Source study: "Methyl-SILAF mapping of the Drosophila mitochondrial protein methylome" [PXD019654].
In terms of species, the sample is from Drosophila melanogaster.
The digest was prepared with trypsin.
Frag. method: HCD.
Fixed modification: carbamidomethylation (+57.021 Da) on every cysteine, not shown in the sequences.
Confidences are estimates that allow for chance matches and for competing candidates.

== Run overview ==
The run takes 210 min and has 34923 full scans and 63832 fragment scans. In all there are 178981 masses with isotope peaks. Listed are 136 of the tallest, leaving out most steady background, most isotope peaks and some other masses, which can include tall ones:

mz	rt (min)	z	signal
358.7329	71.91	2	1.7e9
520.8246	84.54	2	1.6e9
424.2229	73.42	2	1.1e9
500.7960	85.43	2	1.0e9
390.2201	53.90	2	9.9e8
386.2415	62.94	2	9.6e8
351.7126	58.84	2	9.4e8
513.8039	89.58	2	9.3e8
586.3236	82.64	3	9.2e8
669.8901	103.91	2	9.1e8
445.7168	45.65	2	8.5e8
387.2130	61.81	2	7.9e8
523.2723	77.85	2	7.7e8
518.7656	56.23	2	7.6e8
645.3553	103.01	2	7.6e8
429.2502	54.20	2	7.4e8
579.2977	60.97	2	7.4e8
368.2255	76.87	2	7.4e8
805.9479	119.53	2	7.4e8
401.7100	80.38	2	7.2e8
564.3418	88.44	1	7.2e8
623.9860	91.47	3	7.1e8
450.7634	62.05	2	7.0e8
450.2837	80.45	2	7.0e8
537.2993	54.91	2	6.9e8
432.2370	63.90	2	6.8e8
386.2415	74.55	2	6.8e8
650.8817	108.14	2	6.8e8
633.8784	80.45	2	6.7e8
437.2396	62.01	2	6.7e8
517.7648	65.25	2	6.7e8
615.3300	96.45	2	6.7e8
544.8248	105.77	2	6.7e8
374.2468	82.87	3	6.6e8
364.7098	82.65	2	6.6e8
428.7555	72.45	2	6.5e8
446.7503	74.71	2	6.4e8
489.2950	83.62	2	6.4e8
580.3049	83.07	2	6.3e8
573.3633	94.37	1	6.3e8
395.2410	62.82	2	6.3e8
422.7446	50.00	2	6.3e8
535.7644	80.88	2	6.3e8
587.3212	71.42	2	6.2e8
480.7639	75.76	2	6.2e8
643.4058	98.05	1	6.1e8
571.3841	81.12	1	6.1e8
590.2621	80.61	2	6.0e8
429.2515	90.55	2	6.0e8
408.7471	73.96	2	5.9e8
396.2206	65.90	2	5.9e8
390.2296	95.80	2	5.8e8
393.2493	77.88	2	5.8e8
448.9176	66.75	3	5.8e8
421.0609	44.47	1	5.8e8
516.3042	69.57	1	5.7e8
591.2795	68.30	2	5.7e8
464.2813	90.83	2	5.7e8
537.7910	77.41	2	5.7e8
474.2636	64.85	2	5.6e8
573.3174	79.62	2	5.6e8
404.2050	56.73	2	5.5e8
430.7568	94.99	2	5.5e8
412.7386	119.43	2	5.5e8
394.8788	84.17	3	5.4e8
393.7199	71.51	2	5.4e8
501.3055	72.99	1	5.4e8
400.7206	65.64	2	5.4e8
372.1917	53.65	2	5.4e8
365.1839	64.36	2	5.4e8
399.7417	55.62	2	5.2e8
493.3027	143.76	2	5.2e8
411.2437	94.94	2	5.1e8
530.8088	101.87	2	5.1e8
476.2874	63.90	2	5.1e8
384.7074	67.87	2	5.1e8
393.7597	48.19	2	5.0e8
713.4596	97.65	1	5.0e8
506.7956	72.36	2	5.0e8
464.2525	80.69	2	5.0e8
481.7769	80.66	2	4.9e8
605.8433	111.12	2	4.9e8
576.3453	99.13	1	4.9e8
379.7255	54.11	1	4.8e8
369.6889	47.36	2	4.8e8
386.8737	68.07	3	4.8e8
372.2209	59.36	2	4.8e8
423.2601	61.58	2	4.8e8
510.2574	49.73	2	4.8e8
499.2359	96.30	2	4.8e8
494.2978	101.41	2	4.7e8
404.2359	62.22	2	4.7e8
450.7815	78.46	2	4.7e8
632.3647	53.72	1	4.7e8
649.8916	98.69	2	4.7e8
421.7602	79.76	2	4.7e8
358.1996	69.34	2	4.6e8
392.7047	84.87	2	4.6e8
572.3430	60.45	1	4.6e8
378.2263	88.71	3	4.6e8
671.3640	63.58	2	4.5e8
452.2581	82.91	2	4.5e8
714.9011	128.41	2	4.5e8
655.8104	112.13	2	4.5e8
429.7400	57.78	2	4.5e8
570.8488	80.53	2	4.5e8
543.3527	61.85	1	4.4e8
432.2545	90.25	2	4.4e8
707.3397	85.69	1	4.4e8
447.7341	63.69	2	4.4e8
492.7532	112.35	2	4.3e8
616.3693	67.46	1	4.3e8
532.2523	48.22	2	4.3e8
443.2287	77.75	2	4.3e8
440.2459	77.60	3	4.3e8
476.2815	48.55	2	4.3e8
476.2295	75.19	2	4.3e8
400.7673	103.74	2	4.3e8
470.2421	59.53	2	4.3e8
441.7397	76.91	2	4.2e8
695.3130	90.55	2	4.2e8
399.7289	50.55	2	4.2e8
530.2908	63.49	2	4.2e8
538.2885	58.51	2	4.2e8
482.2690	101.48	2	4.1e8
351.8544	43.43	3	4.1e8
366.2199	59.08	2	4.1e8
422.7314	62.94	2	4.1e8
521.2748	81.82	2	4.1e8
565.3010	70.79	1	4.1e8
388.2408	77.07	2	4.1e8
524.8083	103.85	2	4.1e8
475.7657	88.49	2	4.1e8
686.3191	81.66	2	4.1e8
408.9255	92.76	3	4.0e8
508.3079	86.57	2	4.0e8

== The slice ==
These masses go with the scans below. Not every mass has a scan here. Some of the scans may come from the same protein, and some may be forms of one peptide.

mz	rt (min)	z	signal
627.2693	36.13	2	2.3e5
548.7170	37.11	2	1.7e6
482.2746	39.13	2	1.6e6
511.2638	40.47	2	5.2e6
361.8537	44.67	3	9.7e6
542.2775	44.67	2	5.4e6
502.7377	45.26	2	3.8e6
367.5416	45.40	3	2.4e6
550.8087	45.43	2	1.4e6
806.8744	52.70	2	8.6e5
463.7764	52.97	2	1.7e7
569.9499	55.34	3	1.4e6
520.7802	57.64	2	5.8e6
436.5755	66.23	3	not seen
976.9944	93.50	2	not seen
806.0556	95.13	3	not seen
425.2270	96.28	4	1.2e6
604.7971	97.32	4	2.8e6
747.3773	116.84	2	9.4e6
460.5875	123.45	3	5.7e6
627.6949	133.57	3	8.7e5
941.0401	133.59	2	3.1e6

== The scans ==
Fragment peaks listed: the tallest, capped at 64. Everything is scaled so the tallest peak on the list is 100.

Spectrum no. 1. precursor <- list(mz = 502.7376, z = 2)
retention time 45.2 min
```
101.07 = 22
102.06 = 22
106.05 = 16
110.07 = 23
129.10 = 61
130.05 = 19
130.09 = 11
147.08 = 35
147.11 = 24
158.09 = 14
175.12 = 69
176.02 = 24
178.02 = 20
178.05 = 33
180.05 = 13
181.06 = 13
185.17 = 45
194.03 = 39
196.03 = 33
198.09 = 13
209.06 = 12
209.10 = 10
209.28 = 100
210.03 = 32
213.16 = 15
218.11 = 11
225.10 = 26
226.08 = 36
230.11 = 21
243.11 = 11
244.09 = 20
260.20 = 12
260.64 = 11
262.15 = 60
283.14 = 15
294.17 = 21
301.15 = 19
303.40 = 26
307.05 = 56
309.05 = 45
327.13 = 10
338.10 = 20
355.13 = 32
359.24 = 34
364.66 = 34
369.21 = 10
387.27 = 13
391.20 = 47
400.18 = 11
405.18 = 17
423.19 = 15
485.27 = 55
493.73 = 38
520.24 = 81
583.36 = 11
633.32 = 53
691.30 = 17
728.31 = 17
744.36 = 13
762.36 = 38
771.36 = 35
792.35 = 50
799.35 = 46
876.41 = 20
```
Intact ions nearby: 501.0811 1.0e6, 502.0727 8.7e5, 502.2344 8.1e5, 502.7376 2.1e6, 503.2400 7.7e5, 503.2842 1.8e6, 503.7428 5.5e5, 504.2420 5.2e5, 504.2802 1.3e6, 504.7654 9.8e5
Proposed peptide: QNELEESR
Confidence in the match: confident
From: Myosin heavy chain, muscle (Mhc, P05661)
Fragment assignments:
- 175.12: y1 +R
- 262.15: y2 +S
- 391.20: y3 +E
- 520.24: y4 +E
- 633.32: y5 +L
- 762.36: y6 +E
- 876.41: y7 +N
- 243.11: b2 +QN
- 158.09: y1-NH3
- 744.36: y6-H2O
- 225.10: b2-H2O
- 226.08: b2-NH3
- 355.13: b3-NH3
- 101.07: a1
- 493.73: precursor-H2O^2
- 102.06: Imm-E

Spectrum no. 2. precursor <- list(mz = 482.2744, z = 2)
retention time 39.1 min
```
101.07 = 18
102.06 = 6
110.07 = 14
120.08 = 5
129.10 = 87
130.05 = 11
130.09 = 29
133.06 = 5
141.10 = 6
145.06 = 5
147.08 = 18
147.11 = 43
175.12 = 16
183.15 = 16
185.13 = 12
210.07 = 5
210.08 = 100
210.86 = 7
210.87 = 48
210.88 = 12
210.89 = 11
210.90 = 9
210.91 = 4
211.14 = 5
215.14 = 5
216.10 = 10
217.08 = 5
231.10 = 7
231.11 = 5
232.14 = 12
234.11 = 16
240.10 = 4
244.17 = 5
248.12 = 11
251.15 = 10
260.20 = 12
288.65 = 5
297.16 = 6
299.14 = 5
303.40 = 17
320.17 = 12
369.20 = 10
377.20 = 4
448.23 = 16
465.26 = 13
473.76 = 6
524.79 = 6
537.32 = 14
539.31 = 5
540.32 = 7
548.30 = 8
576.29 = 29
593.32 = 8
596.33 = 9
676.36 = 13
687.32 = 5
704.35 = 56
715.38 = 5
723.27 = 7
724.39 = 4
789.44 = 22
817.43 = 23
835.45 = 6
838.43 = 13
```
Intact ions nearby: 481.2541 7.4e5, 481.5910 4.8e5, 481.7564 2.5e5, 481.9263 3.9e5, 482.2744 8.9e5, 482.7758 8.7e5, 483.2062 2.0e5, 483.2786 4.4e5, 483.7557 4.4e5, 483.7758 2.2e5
Proposed peptide: RYQQQLK
Confidence in the match: likely
From: Myosin heavy chain, muscle (Mhc, P05661), if the peptide is right
Fragment assignments:
- 147.11: y1 +K
- 260.20: y2 +L
- 320.17: b2 +RY
- 448.23: b3 +Q
- 576.29: b4 +Q
- 288.65: b4^2
- 704.35: b5 +Q
- 817.43: b6 +L
- 129.10: y1-H2O
- 130.09: y1-NH3
- 687.32: b5-NH3
- 548.30: a4
- 676.36: a5
- 789.44: a6
- 473.76: precursor-NH3^2
- 101.07: Imm-Q

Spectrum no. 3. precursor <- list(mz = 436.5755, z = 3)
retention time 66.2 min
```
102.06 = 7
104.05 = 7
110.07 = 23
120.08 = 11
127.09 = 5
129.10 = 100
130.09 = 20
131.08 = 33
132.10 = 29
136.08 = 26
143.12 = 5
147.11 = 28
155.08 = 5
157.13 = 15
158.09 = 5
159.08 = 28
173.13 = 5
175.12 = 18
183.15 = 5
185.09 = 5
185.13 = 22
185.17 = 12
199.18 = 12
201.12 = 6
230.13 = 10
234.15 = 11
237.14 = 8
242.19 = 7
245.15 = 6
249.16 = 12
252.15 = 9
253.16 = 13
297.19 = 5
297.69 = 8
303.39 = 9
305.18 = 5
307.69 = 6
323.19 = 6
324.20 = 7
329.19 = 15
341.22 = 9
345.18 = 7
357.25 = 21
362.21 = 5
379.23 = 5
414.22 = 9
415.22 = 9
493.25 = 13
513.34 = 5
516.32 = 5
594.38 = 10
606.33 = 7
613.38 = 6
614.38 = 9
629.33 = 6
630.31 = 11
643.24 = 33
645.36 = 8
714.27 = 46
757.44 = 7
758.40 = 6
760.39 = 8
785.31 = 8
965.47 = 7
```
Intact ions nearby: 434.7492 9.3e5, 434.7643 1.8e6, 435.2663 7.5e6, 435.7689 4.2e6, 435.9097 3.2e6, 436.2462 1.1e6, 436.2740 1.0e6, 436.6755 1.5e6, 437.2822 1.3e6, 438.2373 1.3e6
Proposed peptide: VLKETELMQSK at M+2
Confidence in the match: probable
From: Large ribosomal subunit protein bL32m (mRpL32, Q9V9Z1)
Fragment assignments:
- 147.11: y1 +K
- 234.15: y2 +S
- 362.21: y3 +Q
- 493.25: y4 +M
- 606.33: y5 +L
- 965.47: y8 +ETE
- 129.10: y1-H2O
- 130.09: y1-NH3
- 345.18: y3-NH3
- 185.17: a2
- 102.06: Imm-E
- 104.05: Imm-M

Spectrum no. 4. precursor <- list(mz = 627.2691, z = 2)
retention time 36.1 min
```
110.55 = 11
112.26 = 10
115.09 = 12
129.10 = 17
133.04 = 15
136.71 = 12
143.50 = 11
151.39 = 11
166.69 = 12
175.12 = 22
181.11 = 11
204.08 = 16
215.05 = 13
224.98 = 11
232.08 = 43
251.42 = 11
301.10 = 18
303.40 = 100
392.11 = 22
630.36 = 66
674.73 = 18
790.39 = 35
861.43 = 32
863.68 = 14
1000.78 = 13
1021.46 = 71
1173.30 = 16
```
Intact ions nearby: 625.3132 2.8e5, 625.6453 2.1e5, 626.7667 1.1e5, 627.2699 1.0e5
Proposed peptide: ACCACPETKR at M+1
Confidence in the match: confident
From: Cytochrome c oxidase copper chaperone (Cox17, Q9VXY5)
Fragment assignments:
- 175.12: y1 +R
- 630.36: y5
- 790.39: y6 +C
- 861.43: y7 +A
- 1021.46: y8 +C
- 232.08: b2 +AC
- 392.11: b3 +C
- 204.08: a2
- 133.04: Imm-C(cam)

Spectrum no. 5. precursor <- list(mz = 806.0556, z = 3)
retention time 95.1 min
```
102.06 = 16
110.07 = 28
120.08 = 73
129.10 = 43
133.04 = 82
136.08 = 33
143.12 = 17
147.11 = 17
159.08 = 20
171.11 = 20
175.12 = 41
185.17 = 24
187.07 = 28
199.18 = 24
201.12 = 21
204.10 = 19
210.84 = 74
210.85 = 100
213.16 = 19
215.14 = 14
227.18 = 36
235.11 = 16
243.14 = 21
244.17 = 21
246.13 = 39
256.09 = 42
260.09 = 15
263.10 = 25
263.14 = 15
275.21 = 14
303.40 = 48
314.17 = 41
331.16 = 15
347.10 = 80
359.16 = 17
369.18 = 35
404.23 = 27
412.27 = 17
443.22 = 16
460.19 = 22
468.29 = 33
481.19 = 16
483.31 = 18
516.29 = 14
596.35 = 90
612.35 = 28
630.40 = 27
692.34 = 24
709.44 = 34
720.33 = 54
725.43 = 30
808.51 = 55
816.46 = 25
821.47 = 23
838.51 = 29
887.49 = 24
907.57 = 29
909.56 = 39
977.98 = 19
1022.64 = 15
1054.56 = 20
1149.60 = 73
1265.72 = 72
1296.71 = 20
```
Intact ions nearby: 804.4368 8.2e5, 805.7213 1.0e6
Proposed peptide: DACIVEN[+0.9840]GEENCLALIEAHKK at M+2
Confidence in the match: probable
From: Cytochrome c oxidase copper chaperone (Cox17, Q9VXY5)
Fragment assignments:
- 147.11: y1 +K
- 275.21: y2 +K
- 412.27: y3 +H
- 483.31: y4 +A
- 612.35: y5 +E
- 725.43: y6 +I
- 838.51: y7 +L
- 909.56: y8 +A
- 1022.64: y9 +L
- 1296.71: y11 +NC
- 977.98: y17^2
- 187.07: b2 +DA
- 347.10: b3 +C
- 460.19: b4 +I
- 129.10: y1-H2O
- 159.08: a2
- 314.17: internal IEA
- 102.06: Imm-E
- 110.07: Imm-H
- 133.04: Imm-C(cam)

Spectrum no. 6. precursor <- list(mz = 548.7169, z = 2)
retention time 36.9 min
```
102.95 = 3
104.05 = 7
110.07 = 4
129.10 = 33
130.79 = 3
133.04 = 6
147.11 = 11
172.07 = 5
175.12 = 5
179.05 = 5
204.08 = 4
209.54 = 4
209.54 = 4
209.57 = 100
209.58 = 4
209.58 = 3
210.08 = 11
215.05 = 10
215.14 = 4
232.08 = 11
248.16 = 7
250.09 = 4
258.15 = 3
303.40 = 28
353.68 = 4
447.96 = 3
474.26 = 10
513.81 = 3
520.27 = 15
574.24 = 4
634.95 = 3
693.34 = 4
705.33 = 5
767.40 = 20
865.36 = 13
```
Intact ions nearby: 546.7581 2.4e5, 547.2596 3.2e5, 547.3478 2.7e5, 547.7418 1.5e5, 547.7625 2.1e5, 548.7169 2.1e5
Proposed peptide: ACCACPETK
Confidence in the match: confident
From: Cytochrome c oxidase copper chaperone (Cox17, Q9VXY5)
Fragment assignments:
- 147.11: y1 +K
- 248.16: y2 +T
- 474.26: y4 +PE
- 705.33: y6 +AC
- 865.36: y7 +C
- 232.08: b2 +AC
- 129.10: y1-H2O
- 204.08: a2
- 133.04: Imm-C(cam)

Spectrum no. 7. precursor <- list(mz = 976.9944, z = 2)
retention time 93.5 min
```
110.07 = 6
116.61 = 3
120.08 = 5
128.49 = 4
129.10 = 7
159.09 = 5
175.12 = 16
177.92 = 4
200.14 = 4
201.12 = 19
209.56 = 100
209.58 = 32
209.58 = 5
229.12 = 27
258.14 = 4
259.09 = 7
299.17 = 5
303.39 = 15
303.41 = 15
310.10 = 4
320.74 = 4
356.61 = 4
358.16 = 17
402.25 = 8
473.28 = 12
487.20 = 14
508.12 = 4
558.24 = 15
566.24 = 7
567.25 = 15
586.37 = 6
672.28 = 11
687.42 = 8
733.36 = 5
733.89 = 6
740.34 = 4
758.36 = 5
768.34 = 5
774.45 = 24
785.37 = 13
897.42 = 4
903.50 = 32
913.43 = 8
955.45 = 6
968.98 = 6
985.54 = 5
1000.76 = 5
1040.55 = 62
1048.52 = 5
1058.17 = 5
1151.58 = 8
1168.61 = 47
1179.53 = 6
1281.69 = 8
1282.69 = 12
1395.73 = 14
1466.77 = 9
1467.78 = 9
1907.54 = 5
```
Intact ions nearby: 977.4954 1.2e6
Proposed peptide: DLEEANIQHESTLANLR
Confidence in the match: confident
From: Myosin heavy chain, muscle (Mhc, P05661)
Fragment assignments:
- 175.12: y1 +R
- 402.25: y3 +NL
- 473.28: y4 +A
- 586.37: y5 +L
- 687.42: y6 +T
- 774.45: y7 +S
- 903.50: y8 +E
- 1040.55: y9 +H
- 1168.61: y10 +Q
- 1281.69: y11 +I
- 1395.73: y12 +N
- 1466.77: y13 +A
- 733.89: y13^2
- 229.12: b2 +DL
- 358.16: b3 +E
- 487.20: b4 +E
- 558.24: b5 +A
- 672.28: b6 +N
- 785.37: b7 +I
- 913.43: b8 +Q
- 1179.53: b10 +HE
- 1151.58: y10-NH3
- 768.34: b7-NH3
- 201.12: a2
- 259.09: internal EE
- 299.17: internal ANI
- 110.07: Imm-H
- 1282.69: y11+i
- 1467.78: y13+i

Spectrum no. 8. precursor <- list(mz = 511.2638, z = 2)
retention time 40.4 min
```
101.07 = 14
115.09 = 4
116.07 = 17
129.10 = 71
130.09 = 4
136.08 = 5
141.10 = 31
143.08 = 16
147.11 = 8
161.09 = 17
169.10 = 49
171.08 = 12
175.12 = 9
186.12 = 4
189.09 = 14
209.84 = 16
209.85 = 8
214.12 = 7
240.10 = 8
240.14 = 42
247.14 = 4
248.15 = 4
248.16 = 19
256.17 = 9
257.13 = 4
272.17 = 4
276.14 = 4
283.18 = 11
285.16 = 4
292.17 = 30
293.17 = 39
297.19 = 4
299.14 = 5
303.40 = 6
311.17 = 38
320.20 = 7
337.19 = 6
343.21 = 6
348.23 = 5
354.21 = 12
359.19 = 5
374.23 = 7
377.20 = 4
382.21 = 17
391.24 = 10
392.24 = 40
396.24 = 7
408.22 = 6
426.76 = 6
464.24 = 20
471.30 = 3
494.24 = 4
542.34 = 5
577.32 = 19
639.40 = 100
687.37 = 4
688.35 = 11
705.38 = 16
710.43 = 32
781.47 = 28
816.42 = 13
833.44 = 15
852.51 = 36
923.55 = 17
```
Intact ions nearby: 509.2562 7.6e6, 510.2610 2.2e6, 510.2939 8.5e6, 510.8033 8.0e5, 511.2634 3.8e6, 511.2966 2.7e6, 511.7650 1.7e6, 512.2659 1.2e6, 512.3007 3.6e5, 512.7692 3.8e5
Proposed peptide: STQQLSETK
Confidence in the match: confident
From: Large ribosomal subunit protein bL32m (mRpL32, Q9V9Z1)
Fragment assignments:
- 147.11: y1 +K
- 248.16: y2 +T
- 377.20: y3 +E
- 464.24: y4 +S
- 577.32: y5 +L
- 705.38: y6 +Q
- 833.44: y7 +Q
- 189.09: b2 +ST
- 129.10: y1-H2O
- 130.09: y1-NH3
- 359.19: y3-H2O
- 687.37: y6-H2O
- 688.35: y6-NH3
- 816.42: y7-NH3
- 408.22: y7-H2O^2
- 171.08: b2-H2O
- 299.14: b3-H2O
- 161.09: a2
- 101.07: Imm-Q

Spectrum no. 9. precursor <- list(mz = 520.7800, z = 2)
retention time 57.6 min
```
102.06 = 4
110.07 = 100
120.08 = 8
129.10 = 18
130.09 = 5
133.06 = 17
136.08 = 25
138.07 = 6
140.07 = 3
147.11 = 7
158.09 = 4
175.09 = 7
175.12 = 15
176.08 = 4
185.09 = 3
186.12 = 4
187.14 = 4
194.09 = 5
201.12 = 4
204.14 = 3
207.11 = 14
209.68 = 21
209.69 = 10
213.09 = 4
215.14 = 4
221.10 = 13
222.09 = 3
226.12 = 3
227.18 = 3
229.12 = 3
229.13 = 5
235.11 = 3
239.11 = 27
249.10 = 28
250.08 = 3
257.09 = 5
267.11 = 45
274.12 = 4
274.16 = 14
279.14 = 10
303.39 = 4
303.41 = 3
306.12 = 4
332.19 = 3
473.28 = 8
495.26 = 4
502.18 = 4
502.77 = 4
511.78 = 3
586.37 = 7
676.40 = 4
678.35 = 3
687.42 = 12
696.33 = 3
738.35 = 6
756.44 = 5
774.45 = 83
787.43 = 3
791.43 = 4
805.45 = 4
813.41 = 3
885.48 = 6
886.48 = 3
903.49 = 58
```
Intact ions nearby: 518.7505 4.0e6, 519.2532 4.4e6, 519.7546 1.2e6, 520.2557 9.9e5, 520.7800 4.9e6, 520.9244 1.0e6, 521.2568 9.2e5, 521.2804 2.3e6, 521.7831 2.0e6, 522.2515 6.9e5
Against scan 7, the neutral mass is about 912.43 Da lighter. Recurring here: that scan's y1, y4, y5, y6, y7 and y8.
Proposed peptide: HESTLANLR
Confidence in the match: confident
From: Myosin heavy chain, muscle (Mhc, P05661)
Fragment assignments:
- 175.12: y1 +R
- 473.28: y4 +ANL
- 586.37: y5 +L
- 687.42: y6 +T
- 774.45: y7 +S
- 903.49: y8 +E
- 267.11: b2 +HE
- 158.09: y1-NH3
- 756.44: y7-H2O
- 885.48: y8-H2O
- 249.10: b2-H2O
- 239.11: a2
- 511.78: precursor-H2O^2
- 187.14: internal TL-CO
- 215.14: internal TL
- 102.06: Imm-E
- 110.07: Imm-H

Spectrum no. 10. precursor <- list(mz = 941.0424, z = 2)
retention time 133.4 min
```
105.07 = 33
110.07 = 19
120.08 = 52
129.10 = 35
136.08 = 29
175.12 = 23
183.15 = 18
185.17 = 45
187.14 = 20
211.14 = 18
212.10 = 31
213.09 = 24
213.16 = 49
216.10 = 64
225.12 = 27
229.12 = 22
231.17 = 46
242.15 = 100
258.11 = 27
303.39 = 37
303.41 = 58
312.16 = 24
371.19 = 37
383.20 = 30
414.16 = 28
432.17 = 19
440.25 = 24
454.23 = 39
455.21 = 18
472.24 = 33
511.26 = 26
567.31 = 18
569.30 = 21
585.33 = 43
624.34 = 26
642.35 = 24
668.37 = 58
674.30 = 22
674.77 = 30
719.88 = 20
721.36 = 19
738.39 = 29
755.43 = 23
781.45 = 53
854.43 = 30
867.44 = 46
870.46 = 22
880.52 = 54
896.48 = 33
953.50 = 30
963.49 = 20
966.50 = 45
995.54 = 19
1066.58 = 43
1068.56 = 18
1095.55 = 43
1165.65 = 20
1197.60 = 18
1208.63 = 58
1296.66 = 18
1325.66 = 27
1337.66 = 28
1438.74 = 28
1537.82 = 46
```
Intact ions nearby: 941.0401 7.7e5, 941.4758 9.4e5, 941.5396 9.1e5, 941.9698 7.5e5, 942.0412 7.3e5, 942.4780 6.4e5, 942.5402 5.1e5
Proposed peptide: IQETLGLDPVDKEVIVL
Confidence in the match: probable
From: Large ribosomal subunit protein bL32m (mRpL32, Q9V9Z1)
Fragment assignments:
- 231.17: y2 +VL
- 242.15: b2 +IQ
- 371.19: b3 +E
- 472.24: b4 +T
- 585.33: b5 +L
- 642.35: b6 +G
- 755.43: b7 +L
- 870.46: b8 +D
- 1066.58: b10 +PV
- 1438.74: b13 +DKE
- 719.88: b13^2
- 1537.82: b14 +V
- 213.16: y2-H2O
- 225.12: b2-NH3
- 454.23: b4-H2O
- 455.21: b4-NH3
- 567.31: b5-H2O
- 624.34: b6-H2O
- 312.16: internal DPV
- 440.25: internal PVDK
- 569.30: internal PVDKE
- 668.37: internal PVDKEV

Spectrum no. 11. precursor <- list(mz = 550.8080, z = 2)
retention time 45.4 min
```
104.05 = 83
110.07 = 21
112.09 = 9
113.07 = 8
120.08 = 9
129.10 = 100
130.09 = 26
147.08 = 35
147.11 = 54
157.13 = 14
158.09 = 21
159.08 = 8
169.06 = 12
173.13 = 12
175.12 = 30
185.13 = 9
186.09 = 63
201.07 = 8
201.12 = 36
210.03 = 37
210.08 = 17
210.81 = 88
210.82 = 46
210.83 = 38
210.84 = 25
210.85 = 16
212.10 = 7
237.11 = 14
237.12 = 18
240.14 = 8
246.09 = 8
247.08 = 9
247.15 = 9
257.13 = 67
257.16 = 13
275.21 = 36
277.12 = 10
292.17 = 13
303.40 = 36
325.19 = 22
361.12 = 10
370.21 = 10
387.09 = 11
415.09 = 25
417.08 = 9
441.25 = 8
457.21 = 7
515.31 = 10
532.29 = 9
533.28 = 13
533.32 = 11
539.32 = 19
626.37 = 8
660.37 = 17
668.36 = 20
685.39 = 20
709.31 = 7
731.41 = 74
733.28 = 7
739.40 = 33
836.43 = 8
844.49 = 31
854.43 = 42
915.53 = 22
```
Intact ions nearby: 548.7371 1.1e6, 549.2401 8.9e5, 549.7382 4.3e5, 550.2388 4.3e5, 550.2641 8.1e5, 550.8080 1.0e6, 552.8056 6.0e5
Proposed peptide: ANAIANAAEKK
Confidence in the match: confident
From: Myosin heavy chain, muscle (Mhc, P05661)
Fragment assignments:
- 147.11: y1 +K
- 275.21: y2 +K
- 660.37: y6
- 731.41: y7 +A
- 844.49: y8 +I
- 915.53: y9 +A
- 186.09: b2 +AN
- 257.13: b3 +A
- 370.21: b4 +I
- 441.25: b5 +A
- 129.10: y1-H2O
- 130.09: y1-NH3
- 169.06: b2-NH3
- 158.09: a2
Another precursor seems to contribute: GGMDAETYKK (2+, m/z 550.26): b3 246.09, b4 361.12, y4 539.32, y5 668.36, y6 739.40, y7 854.43

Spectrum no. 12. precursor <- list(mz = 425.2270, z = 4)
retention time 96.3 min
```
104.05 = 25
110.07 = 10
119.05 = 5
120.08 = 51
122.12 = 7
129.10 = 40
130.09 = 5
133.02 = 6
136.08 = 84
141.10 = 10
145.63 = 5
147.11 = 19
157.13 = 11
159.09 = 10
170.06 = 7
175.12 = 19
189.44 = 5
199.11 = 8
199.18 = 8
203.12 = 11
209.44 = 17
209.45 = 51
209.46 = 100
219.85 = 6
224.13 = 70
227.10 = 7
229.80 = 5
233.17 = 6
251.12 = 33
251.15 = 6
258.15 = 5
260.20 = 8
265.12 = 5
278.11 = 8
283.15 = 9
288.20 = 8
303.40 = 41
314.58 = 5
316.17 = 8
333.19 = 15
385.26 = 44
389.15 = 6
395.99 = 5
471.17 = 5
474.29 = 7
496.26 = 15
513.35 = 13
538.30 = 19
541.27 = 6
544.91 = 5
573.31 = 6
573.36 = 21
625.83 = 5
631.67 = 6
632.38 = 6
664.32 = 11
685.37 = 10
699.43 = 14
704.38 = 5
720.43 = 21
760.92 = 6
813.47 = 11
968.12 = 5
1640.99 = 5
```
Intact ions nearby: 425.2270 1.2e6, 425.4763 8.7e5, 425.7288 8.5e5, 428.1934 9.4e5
Proposed peptide: KFGYPEYNWKPLR
Confidence in the match: confident
From: Large ribosomal subunit protein bL32m (mRpL32, Q9V9Z1)
Fragment assignments:
- 175.12: y1 +R
- 288.20: y2 +L
- 385.26: y3 +P
- 513.35: y4 +K
- 699.43: y5 +W
- 813.47: y6 +N
- 333.19: b3 +KFG
- 496.26: b4 +Y
- 316.17: b3-NH3
- 120.08: Imm-F
- 136.08: Imm-Y
- 159.09: Imm-W

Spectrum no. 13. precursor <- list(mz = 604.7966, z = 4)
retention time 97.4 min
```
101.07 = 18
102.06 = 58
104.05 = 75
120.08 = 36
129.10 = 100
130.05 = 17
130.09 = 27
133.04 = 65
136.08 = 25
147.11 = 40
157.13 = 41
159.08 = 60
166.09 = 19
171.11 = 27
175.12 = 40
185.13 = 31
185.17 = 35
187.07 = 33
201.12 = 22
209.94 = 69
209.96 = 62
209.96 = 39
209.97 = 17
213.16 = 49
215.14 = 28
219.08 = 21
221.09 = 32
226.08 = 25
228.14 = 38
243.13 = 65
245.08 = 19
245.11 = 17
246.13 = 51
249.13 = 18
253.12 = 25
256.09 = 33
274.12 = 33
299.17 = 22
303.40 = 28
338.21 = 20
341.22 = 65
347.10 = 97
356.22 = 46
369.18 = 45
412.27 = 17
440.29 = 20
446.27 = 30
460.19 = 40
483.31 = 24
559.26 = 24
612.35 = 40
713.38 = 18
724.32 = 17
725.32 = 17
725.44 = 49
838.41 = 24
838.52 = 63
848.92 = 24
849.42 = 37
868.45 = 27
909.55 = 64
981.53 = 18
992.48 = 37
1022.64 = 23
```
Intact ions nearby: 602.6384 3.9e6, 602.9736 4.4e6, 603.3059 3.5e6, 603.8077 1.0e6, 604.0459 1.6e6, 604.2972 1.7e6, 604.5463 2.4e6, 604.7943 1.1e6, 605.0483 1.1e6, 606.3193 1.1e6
Proposed peptide: DACIVENGEENCLALIEAHKK at M+3
Confidence in the match: likely
Other candidates: DACIVEN[+0.9840]GEENCLALIEAHKK at M+2 (unlikely)
A deamidated peptide is hard to tell from a heavier isotope of the unmodified one.
From: Cytochrome c oxidase copper chaperone (Cox17, Q9VXY5)
Fragment assignments for the first candidate:
- 147.11: y1 +K
- 412.27: y3 +HK
- 483.31: y4 +A
- 612.35: y5 +E
- 725.44: y6 +I
- 838.52: y7 +L
- 909.55: y8 +A
- 1022.64: y9 +L
- 713.38: y12^2 +ENC
- 187.07: b2 +DA
- 347.10: b3 +C
- 460.19: b4 +I
- 559.26: b5 +V
- 129.10: y1-H2O
- 130.09: y1-NH3
- 446.27: y8-H2O^2
- 159.08: a2
- 338.21: internal LIE-H2O
- 356.22: internal LIE
- 102.06: Imm-E
- 133.04: Imm-C(cam)

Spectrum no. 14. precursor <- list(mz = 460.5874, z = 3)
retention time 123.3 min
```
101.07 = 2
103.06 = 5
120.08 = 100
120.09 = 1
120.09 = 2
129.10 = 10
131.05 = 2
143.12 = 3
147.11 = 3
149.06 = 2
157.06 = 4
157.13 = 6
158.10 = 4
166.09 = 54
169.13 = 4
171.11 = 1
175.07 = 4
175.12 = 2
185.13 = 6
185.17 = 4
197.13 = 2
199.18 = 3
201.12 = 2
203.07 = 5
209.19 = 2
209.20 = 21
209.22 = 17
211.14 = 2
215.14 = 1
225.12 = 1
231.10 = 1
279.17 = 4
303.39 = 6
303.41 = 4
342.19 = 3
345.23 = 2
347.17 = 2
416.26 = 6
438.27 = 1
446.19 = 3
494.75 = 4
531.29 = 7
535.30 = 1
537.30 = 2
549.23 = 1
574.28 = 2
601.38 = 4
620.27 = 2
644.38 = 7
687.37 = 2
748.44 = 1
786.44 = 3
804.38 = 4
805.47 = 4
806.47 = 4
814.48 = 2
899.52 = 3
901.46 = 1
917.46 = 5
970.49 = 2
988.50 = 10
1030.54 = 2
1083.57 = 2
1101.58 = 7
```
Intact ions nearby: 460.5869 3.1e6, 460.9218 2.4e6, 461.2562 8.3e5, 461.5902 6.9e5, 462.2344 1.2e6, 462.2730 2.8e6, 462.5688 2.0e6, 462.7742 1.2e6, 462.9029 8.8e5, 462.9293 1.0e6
Proposed peptide: unidentified

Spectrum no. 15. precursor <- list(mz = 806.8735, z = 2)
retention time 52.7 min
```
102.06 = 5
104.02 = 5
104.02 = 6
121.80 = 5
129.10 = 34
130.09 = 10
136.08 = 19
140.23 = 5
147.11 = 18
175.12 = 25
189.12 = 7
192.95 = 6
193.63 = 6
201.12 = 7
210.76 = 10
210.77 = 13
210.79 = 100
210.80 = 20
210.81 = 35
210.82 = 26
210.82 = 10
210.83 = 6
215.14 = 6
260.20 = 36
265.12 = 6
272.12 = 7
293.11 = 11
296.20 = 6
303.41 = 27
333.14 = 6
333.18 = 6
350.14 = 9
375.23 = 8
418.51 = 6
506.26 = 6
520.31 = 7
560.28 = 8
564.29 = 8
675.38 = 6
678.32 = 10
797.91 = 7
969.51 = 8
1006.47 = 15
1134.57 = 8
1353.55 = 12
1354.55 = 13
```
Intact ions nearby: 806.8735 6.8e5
Proposed peptide: YEGEKAEQSTDDLK
Confidence in the match: confident
From: Large ribosomal subunit protein bL32m (mRpL32, Q9V9Z1)
Fragment assignments:
- 147.11: y1 +K
- 260.20: y2 +L
- 375.23: y3 +D
- 1006.47: y9
- 1134.57: y10 +K
- 293.11: b2 +YE
- 350.14: b3 +G
- 1353.55: b12
- 129.10: y1-H2O
- 130.09: y1-NH3
- 265.12: a2
- 102.06: Imm-E
- 136.08: Imm-Y
- 1354.55: b12+i

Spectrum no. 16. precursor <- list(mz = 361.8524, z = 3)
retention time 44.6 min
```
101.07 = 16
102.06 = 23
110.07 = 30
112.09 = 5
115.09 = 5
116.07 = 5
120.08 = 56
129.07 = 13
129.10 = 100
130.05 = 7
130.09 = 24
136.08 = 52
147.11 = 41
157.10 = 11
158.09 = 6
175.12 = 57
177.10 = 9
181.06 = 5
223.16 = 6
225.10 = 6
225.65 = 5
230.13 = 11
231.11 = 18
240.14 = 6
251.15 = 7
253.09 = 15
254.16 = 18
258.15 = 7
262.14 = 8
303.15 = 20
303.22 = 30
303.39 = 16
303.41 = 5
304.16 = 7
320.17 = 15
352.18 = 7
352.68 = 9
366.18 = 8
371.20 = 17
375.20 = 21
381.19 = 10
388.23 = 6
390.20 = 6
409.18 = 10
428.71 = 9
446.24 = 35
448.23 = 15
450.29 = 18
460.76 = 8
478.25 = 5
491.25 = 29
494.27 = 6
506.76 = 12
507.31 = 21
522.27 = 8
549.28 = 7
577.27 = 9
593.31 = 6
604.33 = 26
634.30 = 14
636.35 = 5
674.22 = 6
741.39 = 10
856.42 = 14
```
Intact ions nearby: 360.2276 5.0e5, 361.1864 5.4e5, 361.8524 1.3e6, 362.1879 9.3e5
Proposed peptide: AGVDHITNEK
Confidence in the match: confident
From: a variant or close relative of Myosin heavy chain, muscle (Mhc, P05661)
Fragment assignments:
- 147.11: y1 +K
- 390.20: y3 +NE
- 491.25: y4 +T
- 604.33: y5 +I
- 741.39: y6 +H
- 371.20: y6^2
- 856.42: y7 +D
- 428.71: y7^2
- 478.25: y8^2 +V
- 506.76: y9^2 +G
- 129.07: b2 +AG
- 593.31: b6
- 129.10: y1-H2O
- 130.09: y1-NH3
- 258.15: y2-H2O
- 101.07: a2
- 366.18: internal DHI
- 409.18: internal GVDH
- 102.06: Imm-E
- 110.07: Imm-H

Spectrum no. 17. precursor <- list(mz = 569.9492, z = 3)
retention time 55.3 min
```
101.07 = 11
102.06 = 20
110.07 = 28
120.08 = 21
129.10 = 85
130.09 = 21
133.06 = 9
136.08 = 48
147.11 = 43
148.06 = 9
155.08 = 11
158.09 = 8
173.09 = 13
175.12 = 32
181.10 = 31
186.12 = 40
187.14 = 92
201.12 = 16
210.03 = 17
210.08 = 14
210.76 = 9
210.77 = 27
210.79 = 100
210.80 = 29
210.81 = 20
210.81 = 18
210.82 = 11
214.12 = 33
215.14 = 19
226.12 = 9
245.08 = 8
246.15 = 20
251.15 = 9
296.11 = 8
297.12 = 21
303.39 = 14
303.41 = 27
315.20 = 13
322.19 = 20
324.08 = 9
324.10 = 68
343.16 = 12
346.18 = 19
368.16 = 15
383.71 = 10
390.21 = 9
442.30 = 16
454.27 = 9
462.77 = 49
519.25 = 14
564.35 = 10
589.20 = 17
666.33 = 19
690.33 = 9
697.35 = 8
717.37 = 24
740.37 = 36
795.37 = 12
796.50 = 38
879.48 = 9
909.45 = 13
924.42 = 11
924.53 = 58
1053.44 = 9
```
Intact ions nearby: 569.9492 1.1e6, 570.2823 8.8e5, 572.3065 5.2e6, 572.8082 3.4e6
Proposed peptide: RIQEKEEEFENTR
Confidence in the match: probable
From: Myosin heavy chain, muscle (Mhc, P05661)
Fragment assignments:
- 175.12: y1 +R
- 390.21: y3 +NT
- 519.25: y4 +E
- 666.33: y5 +F
- 795.37: y6 +E
- 924.42: y7 +E
- 1053.44: y8 +E
- 158.09: y1-NH3
- 383.71: b6-H2O^2
- 101.07: Imm-Q
- 102.06: Imm-E
- 120.08: Imm-F

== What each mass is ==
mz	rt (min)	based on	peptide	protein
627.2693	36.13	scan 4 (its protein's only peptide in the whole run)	ACCACPETKR at M+1	Cox17 (rests on one peptide)
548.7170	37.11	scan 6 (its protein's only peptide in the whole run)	ACCACPETK	Cox17 (rests on one peptide)
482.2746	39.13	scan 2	RYQQQLK (uncertain)	Mhc, if the peptide is right
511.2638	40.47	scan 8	STQQLSETK	mRpL32
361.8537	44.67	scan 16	AGVDHITNEK	a variant or close relative of Mhc
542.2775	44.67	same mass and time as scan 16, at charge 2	AGVDHITNEK	a variant or close relative of Mhc
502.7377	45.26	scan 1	QNELEESR	Mhc
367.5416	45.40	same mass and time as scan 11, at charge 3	ANAIANAAEKK	Mhc
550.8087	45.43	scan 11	ANAIANAAEKK	Mhc
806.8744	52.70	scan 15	YEGEKAEQSTDDLK	mRpL32
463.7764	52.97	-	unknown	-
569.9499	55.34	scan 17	RIQEKEEEFENTR	Mhc
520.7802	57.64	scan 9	HESTLANLR	Mhc
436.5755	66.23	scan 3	VLKETELMQSK at M+2	mRpL32
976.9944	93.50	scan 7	DLEEANIQHESTLANLR	Mhc
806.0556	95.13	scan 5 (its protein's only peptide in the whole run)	DACIVEN[+0.9840]GEENCLALIEAHKK at M+2	Cox17 (rests on one peptide)
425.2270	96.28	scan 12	KFGYPEYNWKPLR	mRpL32
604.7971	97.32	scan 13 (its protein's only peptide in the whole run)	DACIVENGEENCLALIEAHKK at M+3 (uncertain)	Cox17 (rests on one peptide)
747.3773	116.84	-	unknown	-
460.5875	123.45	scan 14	unknown	-
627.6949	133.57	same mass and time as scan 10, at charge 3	IQETLGLDPVDKEVIVL	mRpL32
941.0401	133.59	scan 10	IQETLGLDPVDKEVIVL	mRpL32

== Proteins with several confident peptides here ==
- Scans 1, 7, 9, 11, 16 and 17: 6 peptides of Myosin heavy chain, muscle (Mhc, P05661) or of its close relatives. Scan 2 may belong here too.
- Scans 3, 8, 10, 12 and 15: 5 peptides of Large ribosomal subunit protein bL32m (mRpL32, Q9V9Z1). These scans cover residues 75-87, 115-156 and 179-187 of its 195 residues.
- Scans 4, 5, 6 and 13: 3 peptides of Cytochrome c oxidase copper chaperone (Cox17, Q9VXY5). These scans cover residues 47-56 and 59-79 of its 88 residues.